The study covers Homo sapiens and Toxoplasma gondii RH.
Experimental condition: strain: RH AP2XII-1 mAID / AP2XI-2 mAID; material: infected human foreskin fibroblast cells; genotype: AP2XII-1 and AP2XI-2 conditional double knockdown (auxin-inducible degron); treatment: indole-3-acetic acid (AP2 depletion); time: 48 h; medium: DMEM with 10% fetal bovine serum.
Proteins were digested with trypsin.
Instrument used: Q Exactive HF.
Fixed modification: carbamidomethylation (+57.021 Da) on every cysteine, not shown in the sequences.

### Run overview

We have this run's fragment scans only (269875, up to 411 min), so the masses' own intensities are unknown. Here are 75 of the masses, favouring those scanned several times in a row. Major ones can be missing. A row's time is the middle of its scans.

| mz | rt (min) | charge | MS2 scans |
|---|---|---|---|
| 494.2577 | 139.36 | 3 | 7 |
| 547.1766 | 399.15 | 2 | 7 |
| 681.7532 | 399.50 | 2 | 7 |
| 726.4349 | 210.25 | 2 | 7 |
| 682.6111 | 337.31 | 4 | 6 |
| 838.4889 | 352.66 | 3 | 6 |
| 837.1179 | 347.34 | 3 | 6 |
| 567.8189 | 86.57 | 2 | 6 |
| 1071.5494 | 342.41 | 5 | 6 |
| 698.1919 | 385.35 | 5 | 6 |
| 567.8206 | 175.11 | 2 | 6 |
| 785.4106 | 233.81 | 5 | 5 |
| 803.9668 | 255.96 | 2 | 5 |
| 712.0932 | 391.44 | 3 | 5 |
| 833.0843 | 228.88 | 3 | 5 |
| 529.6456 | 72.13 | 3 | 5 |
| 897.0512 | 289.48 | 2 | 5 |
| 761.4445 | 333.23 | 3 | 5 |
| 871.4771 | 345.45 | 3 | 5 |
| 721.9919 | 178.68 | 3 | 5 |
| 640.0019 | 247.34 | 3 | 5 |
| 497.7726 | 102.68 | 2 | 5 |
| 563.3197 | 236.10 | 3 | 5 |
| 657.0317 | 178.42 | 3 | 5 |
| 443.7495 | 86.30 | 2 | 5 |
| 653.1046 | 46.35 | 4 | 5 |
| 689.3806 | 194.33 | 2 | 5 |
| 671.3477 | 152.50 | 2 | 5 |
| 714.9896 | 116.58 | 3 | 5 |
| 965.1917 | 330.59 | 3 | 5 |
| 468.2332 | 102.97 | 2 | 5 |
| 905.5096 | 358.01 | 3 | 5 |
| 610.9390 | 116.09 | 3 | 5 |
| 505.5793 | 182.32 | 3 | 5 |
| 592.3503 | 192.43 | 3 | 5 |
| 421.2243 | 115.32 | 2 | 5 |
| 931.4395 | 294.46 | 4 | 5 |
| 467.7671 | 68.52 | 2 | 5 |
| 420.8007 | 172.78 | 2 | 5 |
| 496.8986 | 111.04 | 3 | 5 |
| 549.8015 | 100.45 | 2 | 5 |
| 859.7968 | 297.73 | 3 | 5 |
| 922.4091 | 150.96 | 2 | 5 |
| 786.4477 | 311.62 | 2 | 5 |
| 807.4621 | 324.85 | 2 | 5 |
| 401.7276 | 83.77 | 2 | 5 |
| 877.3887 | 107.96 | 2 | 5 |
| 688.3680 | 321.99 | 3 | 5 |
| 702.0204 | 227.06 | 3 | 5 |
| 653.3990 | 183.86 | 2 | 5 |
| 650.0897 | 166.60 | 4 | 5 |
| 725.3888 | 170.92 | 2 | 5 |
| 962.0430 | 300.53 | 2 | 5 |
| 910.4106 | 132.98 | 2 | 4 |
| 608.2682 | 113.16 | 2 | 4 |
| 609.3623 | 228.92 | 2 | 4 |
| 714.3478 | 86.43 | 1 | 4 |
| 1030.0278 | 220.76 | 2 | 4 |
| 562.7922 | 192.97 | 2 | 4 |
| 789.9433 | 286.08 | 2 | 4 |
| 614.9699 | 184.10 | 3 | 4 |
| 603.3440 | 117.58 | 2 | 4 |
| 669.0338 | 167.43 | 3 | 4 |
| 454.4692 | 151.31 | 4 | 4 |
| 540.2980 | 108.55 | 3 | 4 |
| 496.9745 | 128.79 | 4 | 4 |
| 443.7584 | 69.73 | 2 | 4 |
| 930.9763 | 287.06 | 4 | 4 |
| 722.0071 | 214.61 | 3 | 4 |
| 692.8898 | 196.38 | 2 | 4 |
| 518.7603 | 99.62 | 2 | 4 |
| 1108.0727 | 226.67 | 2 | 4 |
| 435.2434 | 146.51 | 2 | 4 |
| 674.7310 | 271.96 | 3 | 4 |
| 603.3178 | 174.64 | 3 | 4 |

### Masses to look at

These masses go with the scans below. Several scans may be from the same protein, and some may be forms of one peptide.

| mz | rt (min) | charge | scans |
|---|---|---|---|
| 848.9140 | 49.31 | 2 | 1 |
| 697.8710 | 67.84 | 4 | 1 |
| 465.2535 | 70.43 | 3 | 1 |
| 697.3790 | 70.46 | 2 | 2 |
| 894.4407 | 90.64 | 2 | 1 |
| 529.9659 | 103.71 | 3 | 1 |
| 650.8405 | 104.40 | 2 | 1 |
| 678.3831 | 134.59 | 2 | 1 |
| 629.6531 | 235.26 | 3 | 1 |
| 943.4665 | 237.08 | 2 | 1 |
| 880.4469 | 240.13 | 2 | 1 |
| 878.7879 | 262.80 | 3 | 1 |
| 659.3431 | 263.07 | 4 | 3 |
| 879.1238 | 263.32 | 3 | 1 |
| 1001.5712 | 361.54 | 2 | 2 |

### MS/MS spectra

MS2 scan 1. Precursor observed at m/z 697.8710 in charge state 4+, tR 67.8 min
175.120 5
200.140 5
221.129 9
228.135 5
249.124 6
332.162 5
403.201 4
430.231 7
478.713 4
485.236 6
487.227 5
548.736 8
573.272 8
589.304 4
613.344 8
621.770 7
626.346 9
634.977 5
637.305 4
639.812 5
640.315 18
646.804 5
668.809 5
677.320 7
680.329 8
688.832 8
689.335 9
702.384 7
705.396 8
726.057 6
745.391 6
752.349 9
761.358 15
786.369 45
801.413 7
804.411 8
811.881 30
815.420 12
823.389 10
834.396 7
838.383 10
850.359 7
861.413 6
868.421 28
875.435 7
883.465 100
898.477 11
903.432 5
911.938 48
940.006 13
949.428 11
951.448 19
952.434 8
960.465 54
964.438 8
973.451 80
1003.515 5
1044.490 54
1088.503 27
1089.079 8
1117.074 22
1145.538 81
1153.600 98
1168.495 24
Ion assignments: 175.12 is y1, 898.48 is y9, 1153.60 is y12, 705.40 is y14++, 883.47 is y18++, 940.01 is y19++, 726.06 is y22+++, 1117.07 is y23++, 228.14 is b2, 745.39 is b16-H2O++, 200.14 is a2, 485.24 is internal-PSGDK
Proposed peptide: NLGVTAGPEALPSGDKKPTGPAAENGLAR
Certainty: 90%
From: RNA binding protein, putative (BN1205_013140, B9PYD2, Toxoplasma gondii)

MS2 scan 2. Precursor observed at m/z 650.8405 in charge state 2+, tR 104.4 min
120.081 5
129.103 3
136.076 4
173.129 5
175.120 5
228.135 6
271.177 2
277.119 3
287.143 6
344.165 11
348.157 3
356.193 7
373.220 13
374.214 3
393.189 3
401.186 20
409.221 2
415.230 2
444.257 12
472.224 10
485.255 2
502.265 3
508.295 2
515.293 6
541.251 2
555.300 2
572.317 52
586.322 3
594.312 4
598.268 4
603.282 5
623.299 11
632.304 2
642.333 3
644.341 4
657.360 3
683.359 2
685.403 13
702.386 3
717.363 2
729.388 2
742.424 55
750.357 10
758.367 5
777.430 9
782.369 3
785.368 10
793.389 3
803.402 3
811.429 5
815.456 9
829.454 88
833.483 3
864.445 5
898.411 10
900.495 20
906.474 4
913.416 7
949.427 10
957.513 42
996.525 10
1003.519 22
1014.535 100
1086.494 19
Ion assignments: 175.12 is y1, 373.22 is y3, 444.26 is y4, 515.29 is y5, 572.32 is y6, 685.40 is y7, 742.42 is y8, 829.45 is y9, 415.23 is y9++, 900.50 is y10, 957.51 is y11, 1014.54 is y12, 287.14 is b2, 344.17 is b3, 401.19 is b4, 472.22 is b5, 356.19 is y3-NH3, 996.53 is y12-H2O, 541.25 is b6-H2O, 598.27 is b7-H2O, 228.14 is internal-LGG
Proposed peptide: (ac)-MLGGASGLGAAPTR
Certainty: 99%
From: RNA binding protein, putative (BN1205_013140, B9PYD2, Toxoplasma gondii)

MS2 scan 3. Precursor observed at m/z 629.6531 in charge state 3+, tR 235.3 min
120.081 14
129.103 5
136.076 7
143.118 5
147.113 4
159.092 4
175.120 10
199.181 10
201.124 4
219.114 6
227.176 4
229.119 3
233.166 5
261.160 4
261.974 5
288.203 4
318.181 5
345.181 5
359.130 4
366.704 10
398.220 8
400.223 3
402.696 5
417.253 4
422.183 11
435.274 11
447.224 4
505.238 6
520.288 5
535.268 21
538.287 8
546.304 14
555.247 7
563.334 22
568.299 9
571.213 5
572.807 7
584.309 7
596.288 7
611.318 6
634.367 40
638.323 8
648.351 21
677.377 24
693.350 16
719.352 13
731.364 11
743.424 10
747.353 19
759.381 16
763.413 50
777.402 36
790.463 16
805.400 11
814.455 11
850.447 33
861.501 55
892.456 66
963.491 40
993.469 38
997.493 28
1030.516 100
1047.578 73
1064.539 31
Ion assignments: 175.12 is y1, 288.20 is y2, 435.27 is y3, 563.33 is y4, 634.37 is y5, 763.41 is y6, 892.46 is y7, 963.49 is y8, 1064.54 is y9, 219.11 is b2, 318.18 is b3, 417.25 is b4, 546.30 is y4-NH3, 120.08 is Imm-F
Proposed peptide: FAVVEFETAEEAQFLR as its M+1 isotope
Certainty: 99%
From: RNA binding protein, putative (BN1205_013140, B9PYD2, Toxoplasma gondii)

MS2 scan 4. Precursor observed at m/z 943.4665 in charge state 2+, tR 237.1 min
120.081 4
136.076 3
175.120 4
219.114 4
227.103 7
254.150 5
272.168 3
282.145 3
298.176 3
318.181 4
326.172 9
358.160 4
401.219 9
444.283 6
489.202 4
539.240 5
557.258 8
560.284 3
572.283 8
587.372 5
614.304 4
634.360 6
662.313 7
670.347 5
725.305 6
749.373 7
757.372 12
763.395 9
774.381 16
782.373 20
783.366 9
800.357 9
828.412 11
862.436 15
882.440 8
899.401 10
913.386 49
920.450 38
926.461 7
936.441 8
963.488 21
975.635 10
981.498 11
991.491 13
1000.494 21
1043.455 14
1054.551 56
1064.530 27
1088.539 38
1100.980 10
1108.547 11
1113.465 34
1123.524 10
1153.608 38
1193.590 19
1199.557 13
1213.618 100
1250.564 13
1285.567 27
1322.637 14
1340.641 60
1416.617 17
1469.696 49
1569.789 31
Ion assignments: 175.12 is y1, 634.36 is y5, 763.40 is y6, 963.49 is y8, 1064.53 is y9, 1193.59 is y10, 1340.64 is y11, 1469.70 is y12, 219.11 is b2, 318.18 is b3, 1123.52 is b10, 1322.64 is y11-H2O, 662.31 is y11-NH3++, 120.08 is Imm-F
Proposed peptide: FAVVEFETAEEAQFLR
Certainty: 90%
From: RNA binding protein, putative (BN1205_013140, B9PYD2, Toxoplasma gondii)

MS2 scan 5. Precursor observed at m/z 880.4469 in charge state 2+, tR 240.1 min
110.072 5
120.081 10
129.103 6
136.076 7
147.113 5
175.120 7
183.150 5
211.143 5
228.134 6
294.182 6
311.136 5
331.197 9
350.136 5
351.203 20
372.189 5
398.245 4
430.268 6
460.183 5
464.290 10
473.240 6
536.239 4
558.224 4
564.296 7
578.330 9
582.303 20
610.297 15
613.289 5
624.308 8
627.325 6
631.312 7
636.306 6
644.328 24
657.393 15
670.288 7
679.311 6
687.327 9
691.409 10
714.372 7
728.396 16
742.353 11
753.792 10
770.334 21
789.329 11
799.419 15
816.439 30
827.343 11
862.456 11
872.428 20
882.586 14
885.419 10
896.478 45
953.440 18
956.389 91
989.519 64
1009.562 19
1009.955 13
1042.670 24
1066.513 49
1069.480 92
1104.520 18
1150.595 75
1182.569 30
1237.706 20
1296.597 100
Ion assignments: 147.11 is y1, 294.18 is y2, 351.20 is y3, 464.29 is y4, 578.33 is y5, 691.41 is y6, 1150.60 is y10, 644.33 is y11++, 372.19 is b3, 473.24 is b4, 610.30 is b5, 770.33 is b6, 827.34 is b7, 956.39 is b8, 1069.48 is b9, 1182.57 is b10, 1296.60 is b11, 129.10 is y1-H2O, 582.30 is a5, 228.13 is internal-LN, 460.18 is internal-CGEI, 110.07 is Imm-H, 120.08 is Imm-F
Proposed peptide: (pyro)-QIFTHCGEILNIGFK
Certainty: 99%
From: RNA binding protein, putative (BN1205_013140, B9PYD2, Toxoplasma gondii)

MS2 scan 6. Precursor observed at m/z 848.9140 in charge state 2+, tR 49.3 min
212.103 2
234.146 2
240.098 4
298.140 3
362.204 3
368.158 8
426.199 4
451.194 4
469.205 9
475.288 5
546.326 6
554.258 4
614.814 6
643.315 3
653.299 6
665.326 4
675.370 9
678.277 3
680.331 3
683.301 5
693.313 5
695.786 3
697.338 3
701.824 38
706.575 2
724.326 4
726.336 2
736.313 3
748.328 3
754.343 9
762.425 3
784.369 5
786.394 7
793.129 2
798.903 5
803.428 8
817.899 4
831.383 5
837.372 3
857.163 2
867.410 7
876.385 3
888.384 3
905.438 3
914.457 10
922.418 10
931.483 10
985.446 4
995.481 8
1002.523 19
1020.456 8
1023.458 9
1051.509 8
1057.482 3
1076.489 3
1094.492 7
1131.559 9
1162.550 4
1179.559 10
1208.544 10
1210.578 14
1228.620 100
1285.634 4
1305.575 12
Ion assignments: 234.15 is y2, 362.20 is y3, 475.29 is y4, 546.33 is y5, 675.37 is y6, 803.43 is y7, 931.48 is y8, 1002.52 is y9, 1131.56 is y10, 1228.62 is y11, 614.81 is y11++, 240.10 is b2, 368.16 is b3, 469.21 is b4, 786.39 is y7-NH3, 914.46 is y8-NH3, 451.19 is b4-H2O, 678.28 is b6-NH3, 748.33 is b7-H2O, 876.39 is b8-H2O, 212.10 is a2, 298.14 is internal-PEA, 426.20 is internal-PEAQ, 554.26 is internal-PEAQQ, 683.30 is internal-PEAQQE
Proposed peptide: (pyro)-QQQTPEAQQEALQSK
Certainty: 99%
From: RNA binding protein, putative (BN1205_013140, B9PYD2, Toxoplasma gondii)

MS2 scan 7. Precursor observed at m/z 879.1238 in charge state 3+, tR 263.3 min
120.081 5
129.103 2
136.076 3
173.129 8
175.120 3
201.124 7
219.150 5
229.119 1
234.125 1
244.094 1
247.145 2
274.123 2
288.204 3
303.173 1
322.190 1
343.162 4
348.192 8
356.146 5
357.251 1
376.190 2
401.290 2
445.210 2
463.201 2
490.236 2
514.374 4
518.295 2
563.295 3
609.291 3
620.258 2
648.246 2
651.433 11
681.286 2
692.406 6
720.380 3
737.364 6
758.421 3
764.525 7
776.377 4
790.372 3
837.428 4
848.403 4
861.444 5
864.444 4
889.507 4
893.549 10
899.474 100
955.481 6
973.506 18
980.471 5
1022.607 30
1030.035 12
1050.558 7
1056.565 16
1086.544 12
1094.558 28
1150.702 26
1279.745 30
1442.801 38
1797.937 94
Ion assignments: 175.12 is y1, 288.20 is y2, 401.29 is y3, 514.37 is y4, 651.43 is y5, 764.53 is y6, 893.55 is y7, 1022.61 is y8, 1150.70 is y9, 1279.75 is y10, 1442.80 is y11, 1797.94 is y14, 899.47 is y14++, 1030.04 is y16++, 1094.56 is y17++, 201.12 is b2, 348.19 is b3, 837.43 is b7, 173.13 is a2, 219.15 is internal-VF-CO, 229.12 is internal-VE, 244.09 is internal-EN, 247.15 is internal-VF, 343.16 is internal-VEN, 356.15 is internal-PEE, 376.19 is internal-FVE, 490.24 is internal-FVEN, 120.08 is Imm-F, 136.08 is Imm-Y
Proposed peptide: TVFVENFPEEYEKEELHLLLR as its M+1 isotope
Certainty: 99%
From: RNA binding protein, putative (BN1205_013140, B9PYD2, Toxoplasma gondii)

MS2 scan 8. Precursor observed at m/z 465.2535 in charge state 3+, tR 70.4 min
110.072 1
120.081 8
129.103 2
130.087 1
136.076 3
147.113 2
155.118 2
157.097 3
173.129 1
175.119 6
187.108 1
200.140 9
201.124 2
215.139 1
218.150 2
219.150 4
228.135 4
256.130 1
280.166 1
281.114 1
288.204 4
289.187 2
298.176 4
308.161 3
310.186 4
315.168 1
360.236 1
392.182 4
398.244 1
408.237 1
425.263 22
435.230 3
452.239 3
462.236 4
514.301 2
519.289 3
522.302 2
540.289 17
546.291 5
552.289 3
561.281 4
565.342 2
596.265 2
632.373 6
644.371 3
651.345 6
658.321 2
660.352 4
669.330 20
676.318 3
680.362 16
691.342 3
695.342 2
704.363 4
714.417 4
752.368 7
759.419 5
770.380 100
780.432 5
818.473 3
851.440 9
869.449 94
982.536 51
Ion assignments: 175.12 is y1, 288.20 is y2, 425.26 is y3, 540.29 is y4, 669.33 is y5, 770.38 is y6, 869.45 is y7, 435.23 is y7++, 982.54 is y8, 228.14 is b2, 315.17 is b3, 408.24 is y3-NH3, 752.37 is y6-H2O, 851.44 is y7-H2O, 200.14 is a2, 173.13 is internal-LS-CO, 201.12 is internal-LS, 280.17 is internal-LSP-H2O, 298.18 is internal-LSP, 110.07 is Imm-H
Proposed peptide: NLSPLVTEDHIR
Certainty: 99%
From: RNA binding protein, putative (BN1205_013140, B9PYD2, Toxoplasma gondii)

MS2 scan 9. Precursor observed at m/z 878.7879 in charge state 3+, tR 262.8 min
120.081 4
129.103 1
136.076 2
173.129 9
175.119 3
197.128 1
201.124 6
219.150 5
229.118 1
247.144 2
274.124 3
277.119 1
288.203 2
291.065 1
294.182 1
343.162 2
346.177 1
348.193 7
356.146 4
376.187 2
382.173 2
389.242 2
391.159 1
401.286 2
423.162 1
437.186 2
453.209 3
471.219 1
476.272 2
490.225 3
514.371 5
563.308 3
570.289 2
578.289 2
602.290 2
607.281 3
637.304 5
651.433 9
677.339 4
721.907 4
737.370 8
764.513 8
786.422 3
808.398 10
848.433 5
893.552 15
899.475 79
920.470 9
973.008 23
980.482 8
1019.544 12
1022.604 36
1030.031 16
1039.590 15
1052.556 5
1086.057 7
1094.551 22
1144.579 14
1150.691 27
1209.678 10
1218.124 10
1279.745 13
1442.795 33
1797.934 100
Ion assignments: 175.12 is y1, 288.20 is y2, 401.29 is y3, 514.37 is y4, 651.43 is y5, 764.51 is y6, 893.55 is y7, 1022.60 is y8, 1150.69 is y9, 1279.75 is y10, 1442.80 is y11, 721.91 is y11++, 786.42 is y12++, 1797.93 is y14, 899.48 is y14++, 973.01 is y15++, 1030.03 is y16++, 1094.55 is y17++, 201.12 is b2, 348.19 is b3, 1086.06 is y17-NH3++, 173.13 is a2, 219.15 is internal-VF-CO, 229.12 is internal-VE, 247.14 is internal-VF, 343.16 is internal-VEN, 356.15 is internal-PEE, 376.19 is internal-FVE, 391.16 is internal-ENF, 120.08 is Imm-F, 136.08 is Imm-Y
Proposed peptide: TVFVENFPEEYEKEELHLLLR
Certainty: 99%
From: RNA binding protein, putative (BN1205_013140, B9PYD2, Toxoplasma gondii)

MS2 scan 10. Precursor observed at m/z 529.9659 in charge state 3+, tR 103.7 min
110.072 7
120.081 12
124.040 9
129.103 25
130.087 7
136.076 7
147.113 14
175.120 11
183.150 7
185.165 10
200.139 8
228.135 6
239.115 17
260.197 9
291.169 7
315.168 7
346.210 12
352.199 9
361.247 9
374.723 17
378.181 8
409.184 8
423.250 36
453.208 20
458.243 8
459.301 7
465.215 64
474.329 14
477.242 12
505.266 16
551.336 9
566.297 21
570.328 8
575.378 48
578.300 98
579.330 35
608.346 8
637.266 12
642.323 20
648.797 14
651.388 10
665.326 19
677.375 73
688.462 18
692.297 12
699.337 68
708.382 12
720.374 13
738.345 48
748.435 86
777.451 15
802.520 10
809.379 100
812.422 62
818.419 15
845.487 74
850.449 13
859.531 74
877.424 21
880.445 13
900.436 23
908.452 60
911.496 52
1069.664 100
Ion assignments: 147.11 is y1, 260.20 is y2, 361.25 is y3, 474.33 is y4, 575.38 is y5, 688.46 is y6, 859.53 is y8, 1069.66 is y10, 129.10 is y1-H2O, 130.09 is y1-NH3
Proposed peptide: GM(ox)DAKPIGNLTLTIK
Certainty: 99%
From: RNA binding protein, putative (BN1205_013140, B9PYD2, Toxoplasma gondii)

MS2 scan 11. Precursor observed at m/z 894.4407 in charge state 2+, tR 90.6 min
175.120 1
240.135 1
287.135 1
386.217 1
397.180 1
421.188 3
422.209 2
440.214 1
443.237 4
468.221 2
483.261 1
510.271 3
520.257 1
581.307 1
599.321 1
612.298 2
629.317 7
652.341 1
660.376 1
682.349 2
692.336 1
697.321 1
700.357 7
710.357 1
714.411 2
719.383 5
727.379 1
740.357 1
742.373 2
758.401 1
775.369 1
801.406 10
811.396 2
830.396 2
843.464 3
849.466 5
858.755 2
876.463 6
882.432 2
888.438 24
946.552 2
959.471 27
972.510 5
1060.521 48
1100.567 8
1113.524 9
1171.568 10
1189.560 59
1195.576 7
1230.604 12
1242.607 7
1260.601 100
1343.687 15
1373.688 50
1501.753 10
Ion assignments: 175.12 is y1, 386.22 is y4, 443.24 is y5, 629.32 is y6, 700.36 is y7, 801.41 is y8, 888.44 is y9, 959.47 is y10, 1060.52 is y11, 1189.56 is y12, 1260.60 is y13, 1373.69 is y14, 1501.75 is y15, 287.14 is b4, 599.32 is b7, 612.30 is y6-NH3, 1171.57 is y12-H2O, 1242.61 is y13-H2O, 742.37 is y15-H2O++, 397.18 is b5-H2O, 510.27 is b6-H2O, 581.31 is b7-H2O, 710.36 is b8-H2O, 811.40 is b9-H2O, 882.43 is b10-H2O
Proposed peptide: GTGAQLAETASTAWGGPGR
Certainty: 99%
From: RNA binding protein, putative (BN1205_013140, B9PYD2, Toxoplasma gondii)

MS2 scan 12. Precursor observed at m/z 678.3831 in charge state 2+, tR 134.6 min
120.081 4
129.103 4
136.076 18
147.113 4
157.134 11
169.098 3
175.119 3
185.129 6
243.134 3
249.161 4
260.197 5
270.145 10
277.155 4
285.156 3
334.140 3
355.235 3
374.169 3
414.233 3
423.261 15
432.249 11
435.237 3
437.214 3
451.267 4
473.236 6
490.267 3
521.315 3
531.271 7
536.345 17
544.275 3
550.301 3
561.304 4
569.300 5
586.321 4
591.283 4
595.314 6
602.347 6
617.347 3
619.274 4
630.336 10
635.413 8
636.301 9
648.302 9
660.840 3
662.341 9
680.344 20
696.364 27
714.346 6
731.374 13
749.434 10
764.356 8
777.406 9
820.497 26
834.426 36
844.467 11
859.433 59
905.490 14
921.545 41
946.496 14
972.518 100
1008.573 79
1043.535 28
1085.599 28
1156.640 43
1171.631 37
Ion assignments: 147.11 is y1, 260.20 is y2, 423.26 is y3, 536.35 is y4, 635.41 is y5, 820.50 is y7, 921.55 is y8, 1008.57 is y9, 1171.63 is y10, 586.32 is y10++, 185.13 is b2, 129.10 is y1-H2O, 157.13 is a2, 285.16 is internal-ANV, 374.17 is internal-STAN, 490.27 is internal-NVLY, 136.08 is Imm-Y
Proposed peptide: ALYSTANVLYIK
Certainty: 99%
From: RNA binding protein, putative (BN1205_013140, B9PYD2, Toxoplasma gondii)
Probable second peptide in the scan: TPAILYTYSGLR, 2+, precursor 677.87. Ions: 175.12 is y1, 270.15 is b3, 696.36 is y6, 859.43 is y7, 972.52 is y8, 1085.60 is y9, 1156.64 is y10

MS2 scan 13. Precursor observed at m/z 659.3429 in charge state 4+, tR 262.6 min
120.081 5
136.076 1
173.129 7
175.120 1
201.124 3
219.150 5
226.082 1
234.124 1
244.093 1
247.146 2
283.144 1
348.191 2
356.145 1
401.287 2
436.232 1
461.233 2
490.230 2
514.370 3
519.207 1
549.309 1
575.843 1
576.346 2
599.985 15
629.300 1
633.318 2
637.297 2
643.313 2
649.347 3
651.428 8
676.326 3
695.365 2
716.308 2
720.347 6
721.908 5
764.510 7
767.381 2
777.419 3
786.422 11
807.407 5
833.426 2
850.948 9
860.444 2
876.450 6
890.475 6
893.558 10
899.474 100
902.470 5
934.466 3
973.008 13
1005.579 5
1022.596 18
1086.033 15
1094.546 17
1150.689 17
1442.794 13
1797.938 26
The same neutral mass as scan 9, in a different charge state and at about the same time. The peaks in common include scan 9's y9, y11, y11++, y12++, y14, y14++, y15++ and y17++.
Ion assignments: 175.12 is y1, 401.29 is y3, 514.37 is y4, 651.43 is y5, 764.51 is y6, 893.56 is y7, 1022.60 is y8, 1150.69 is y9, 575.84 is y9++, 1442.79 is y11, 721.91 is y11++, 786.42 is y12++, 850.95 is y13++, 1797.94 is y14, 899.47 is y14++, 599.99 is y14+++, 973.01 is y15++, 1094.55 is y17++, 201.12 is b2, 348.19 is b3, 934.47 is b8, 1005.58 is y8-NH3, 777.42 is y12-H2O++, 890.48 is y14-H2O++, 1086.03 is y17-NH3++, 173.13 is a2, 219.15 is internal-VF-CO, 226.08 is internal-EN-H2O, 244.09 is internal-EN, 247.15 is internal-VF, 356.15 is internal-PEE, 490.23 is internal-FVEN, 519.21 is internal-PEEY, 120.08 is Imm-F, 136.08 is Imm-Y
Proposed peptide: TVFVENFPEEYEKEELHLLLR
Certainty: 99%
From: RNA binding protein, putative (BN1205_013140, B9PYD2, Toxoplasma gondii)

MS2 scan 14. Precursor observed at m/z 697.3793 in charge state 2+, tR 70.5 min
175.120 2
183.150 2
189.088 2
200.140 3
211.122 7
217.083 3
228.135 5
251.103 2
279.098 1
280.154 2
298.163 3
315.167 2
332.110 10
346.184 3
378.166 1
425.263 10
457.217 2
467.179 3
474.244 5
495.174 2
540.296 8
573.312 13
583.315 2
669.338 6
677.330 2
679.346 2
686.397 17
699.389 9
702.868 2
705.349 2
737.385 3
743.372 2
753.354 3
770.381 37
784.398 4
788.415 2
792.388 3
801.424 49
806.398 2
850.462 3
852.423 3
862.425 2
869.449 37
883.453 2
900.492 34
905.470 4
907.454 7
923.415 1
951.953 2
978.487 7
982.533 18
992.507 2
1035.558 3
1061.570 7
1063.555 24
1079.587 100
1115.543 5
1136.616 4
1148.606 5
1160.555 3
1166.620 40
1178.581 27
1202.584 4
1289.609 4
The same neutral mass as scan 8, in a different charge state and at about the same time. Shared peaks include scan 8's b3, y1, y3, y4, y5, y6, y7 and y8.
Ion assignments: 175.12 is y1, 425.26 is y3, 540.30 is y4, 669.34 is y5, 770.38 is y6, 869.45 is y7, 982.53 is y8, 1079.59 is y9, 1166.62 is y10, 228.14 is b2, 315.17 is b3, 753.35 is y6-NH3, 852.42 is y7-NH3, 1061.57 is y9-H2O, 1148.61 is y10-H2O, 200.14 is a2
Proposed peptide: NLSPLVTEDHIR
Certainty: 99%
From: RNA binding protein, putative (BN1205_013140, B9PYD2, Toxoplasma gondii)

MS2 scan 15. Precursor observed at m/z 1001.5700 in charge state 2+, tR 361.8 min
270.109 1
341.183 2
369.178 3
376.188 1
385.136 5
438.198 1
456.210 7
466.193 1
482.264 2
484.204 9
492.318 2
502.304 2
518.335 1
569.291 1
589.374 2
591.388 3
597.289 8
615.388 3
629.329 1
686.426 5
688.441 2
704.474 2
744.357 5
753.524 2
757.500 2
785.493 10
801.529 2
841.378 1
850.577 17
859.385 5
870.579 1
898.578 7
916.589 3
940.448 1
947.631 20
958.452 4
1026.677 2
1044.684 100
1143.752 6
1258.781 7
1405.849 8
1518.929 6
Ion assignments: 753.52 is y7, 850.58 is y8, 947.63 is y9, 1044.68 is y10, 1143.75 is y11, 1258.78 is y12, 1405.85 is y13, 1518.93 is y14, 385.14 is b4, 484.20 is b5, 597.29 is b6, 744.36 is b7, 859.39 is b8, 958.45 is b9, 466.19 is b5-H2O, 841.38 is b8-H2O, 940.45 is b9-H2O, 456.21 is a5, 569.29 is a6, 270.11 is internal-PDG, 369.18 is internal-PDGV, 376.19 is internal-LFD, 482.26 is internal-PDGVL, 492.32 is internal-PPILA, 502.30 is internal-PPPPI, 518.34 is internal-PPPIL, 589.37 is internal-PPPILA, 591.39 is internal-PPILAV, 615.39 is internal-PPPPIL, 629.33 is internal-PDGVLF
Proposed peptide: DPDGVLFDVPPPPILAVLK
Certainty: 99%
From: RNA binding protein, putative (BN1205_013140, B9PYD2, Toxoplasma gondii)

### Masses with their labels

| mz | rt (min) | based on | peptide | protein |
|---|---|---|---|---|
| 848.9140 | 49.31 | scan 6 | (pyro)-QQQTPEAQQEALQSK | RNA binding protein, putative (B9PYD2) |
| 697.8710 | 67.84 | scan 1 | NLGVTAGPEALPSGDKKPTGPAAENGLAR | RNA binding protein, putative (B9PYD2) |
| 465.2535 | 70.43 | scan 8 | NLSPLVTEDHIR | RNA binding protein, putative (B9PYD2) |
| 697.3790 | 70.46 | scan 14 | NLSPLVTEDHIR | RNA binding protein, putative (B9PYD2) |
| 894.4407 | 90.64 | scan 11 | GTGAQLAETASTAWGGPGR | RNA binding protein, putative (B9PYD2) |
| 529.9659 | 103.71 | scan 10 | GM(ox)DAKPIGNLTLTIK | RNA binding protein, putative (B9PYD2) |
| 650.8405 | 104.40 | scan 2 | (ac)-MLGGASGLGAAPTR | RNA binding protein, putative (B9PYD2) |
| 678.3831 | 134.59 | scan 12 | ALYSTANVLYIK | RNA binding protein, putative (B9PYD2) |
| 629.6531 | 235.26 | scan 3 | FAVVEFETAEEAQFLR as its M+1 isotope | RNA binding protein, putative (B9PYD2) |
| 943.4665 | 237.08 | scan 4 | FAVVEFETAEEAQFLR | RNA binding protein, putative (B9PYD2) |
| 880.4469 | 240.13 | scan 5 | (pyro)-QIFTHCGEILNIGFK | RNA binding protein, putative (B9PYD2) |
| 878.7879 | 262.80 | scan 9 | TVFVENFPEEYEKEELHLLLR | RNA binding protein, putative (B9PYD2) |
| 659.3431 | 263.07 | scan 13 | TVFVENFPEEYEKEELHLLLR | RNA binding protein, putative (B9PYD2) |
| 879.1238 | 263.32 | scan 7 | TVFVENFPEEYEKEELHLLLR as its M+1 isotope | RNA binding protein, putative (B9PYD2) |
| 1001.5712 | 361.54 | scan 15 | DPDGVLFDVPPPPILAVLK | RNA binding protein, putative (B9PYD2) |

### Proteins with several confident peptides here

- Scans 1, 2, 3, 4, 5, 6, 7, 8, 9, 10, 11, 12, 13, 14 and 15: 11 peptides of RNA binding protein, putative (BN1205_013140, B9PYD2, Toxoplasma gondii). These scans cover residues 1-53, 277-297, 317-347, 357-390, 611-639 and 974-992 of its 1151 residues.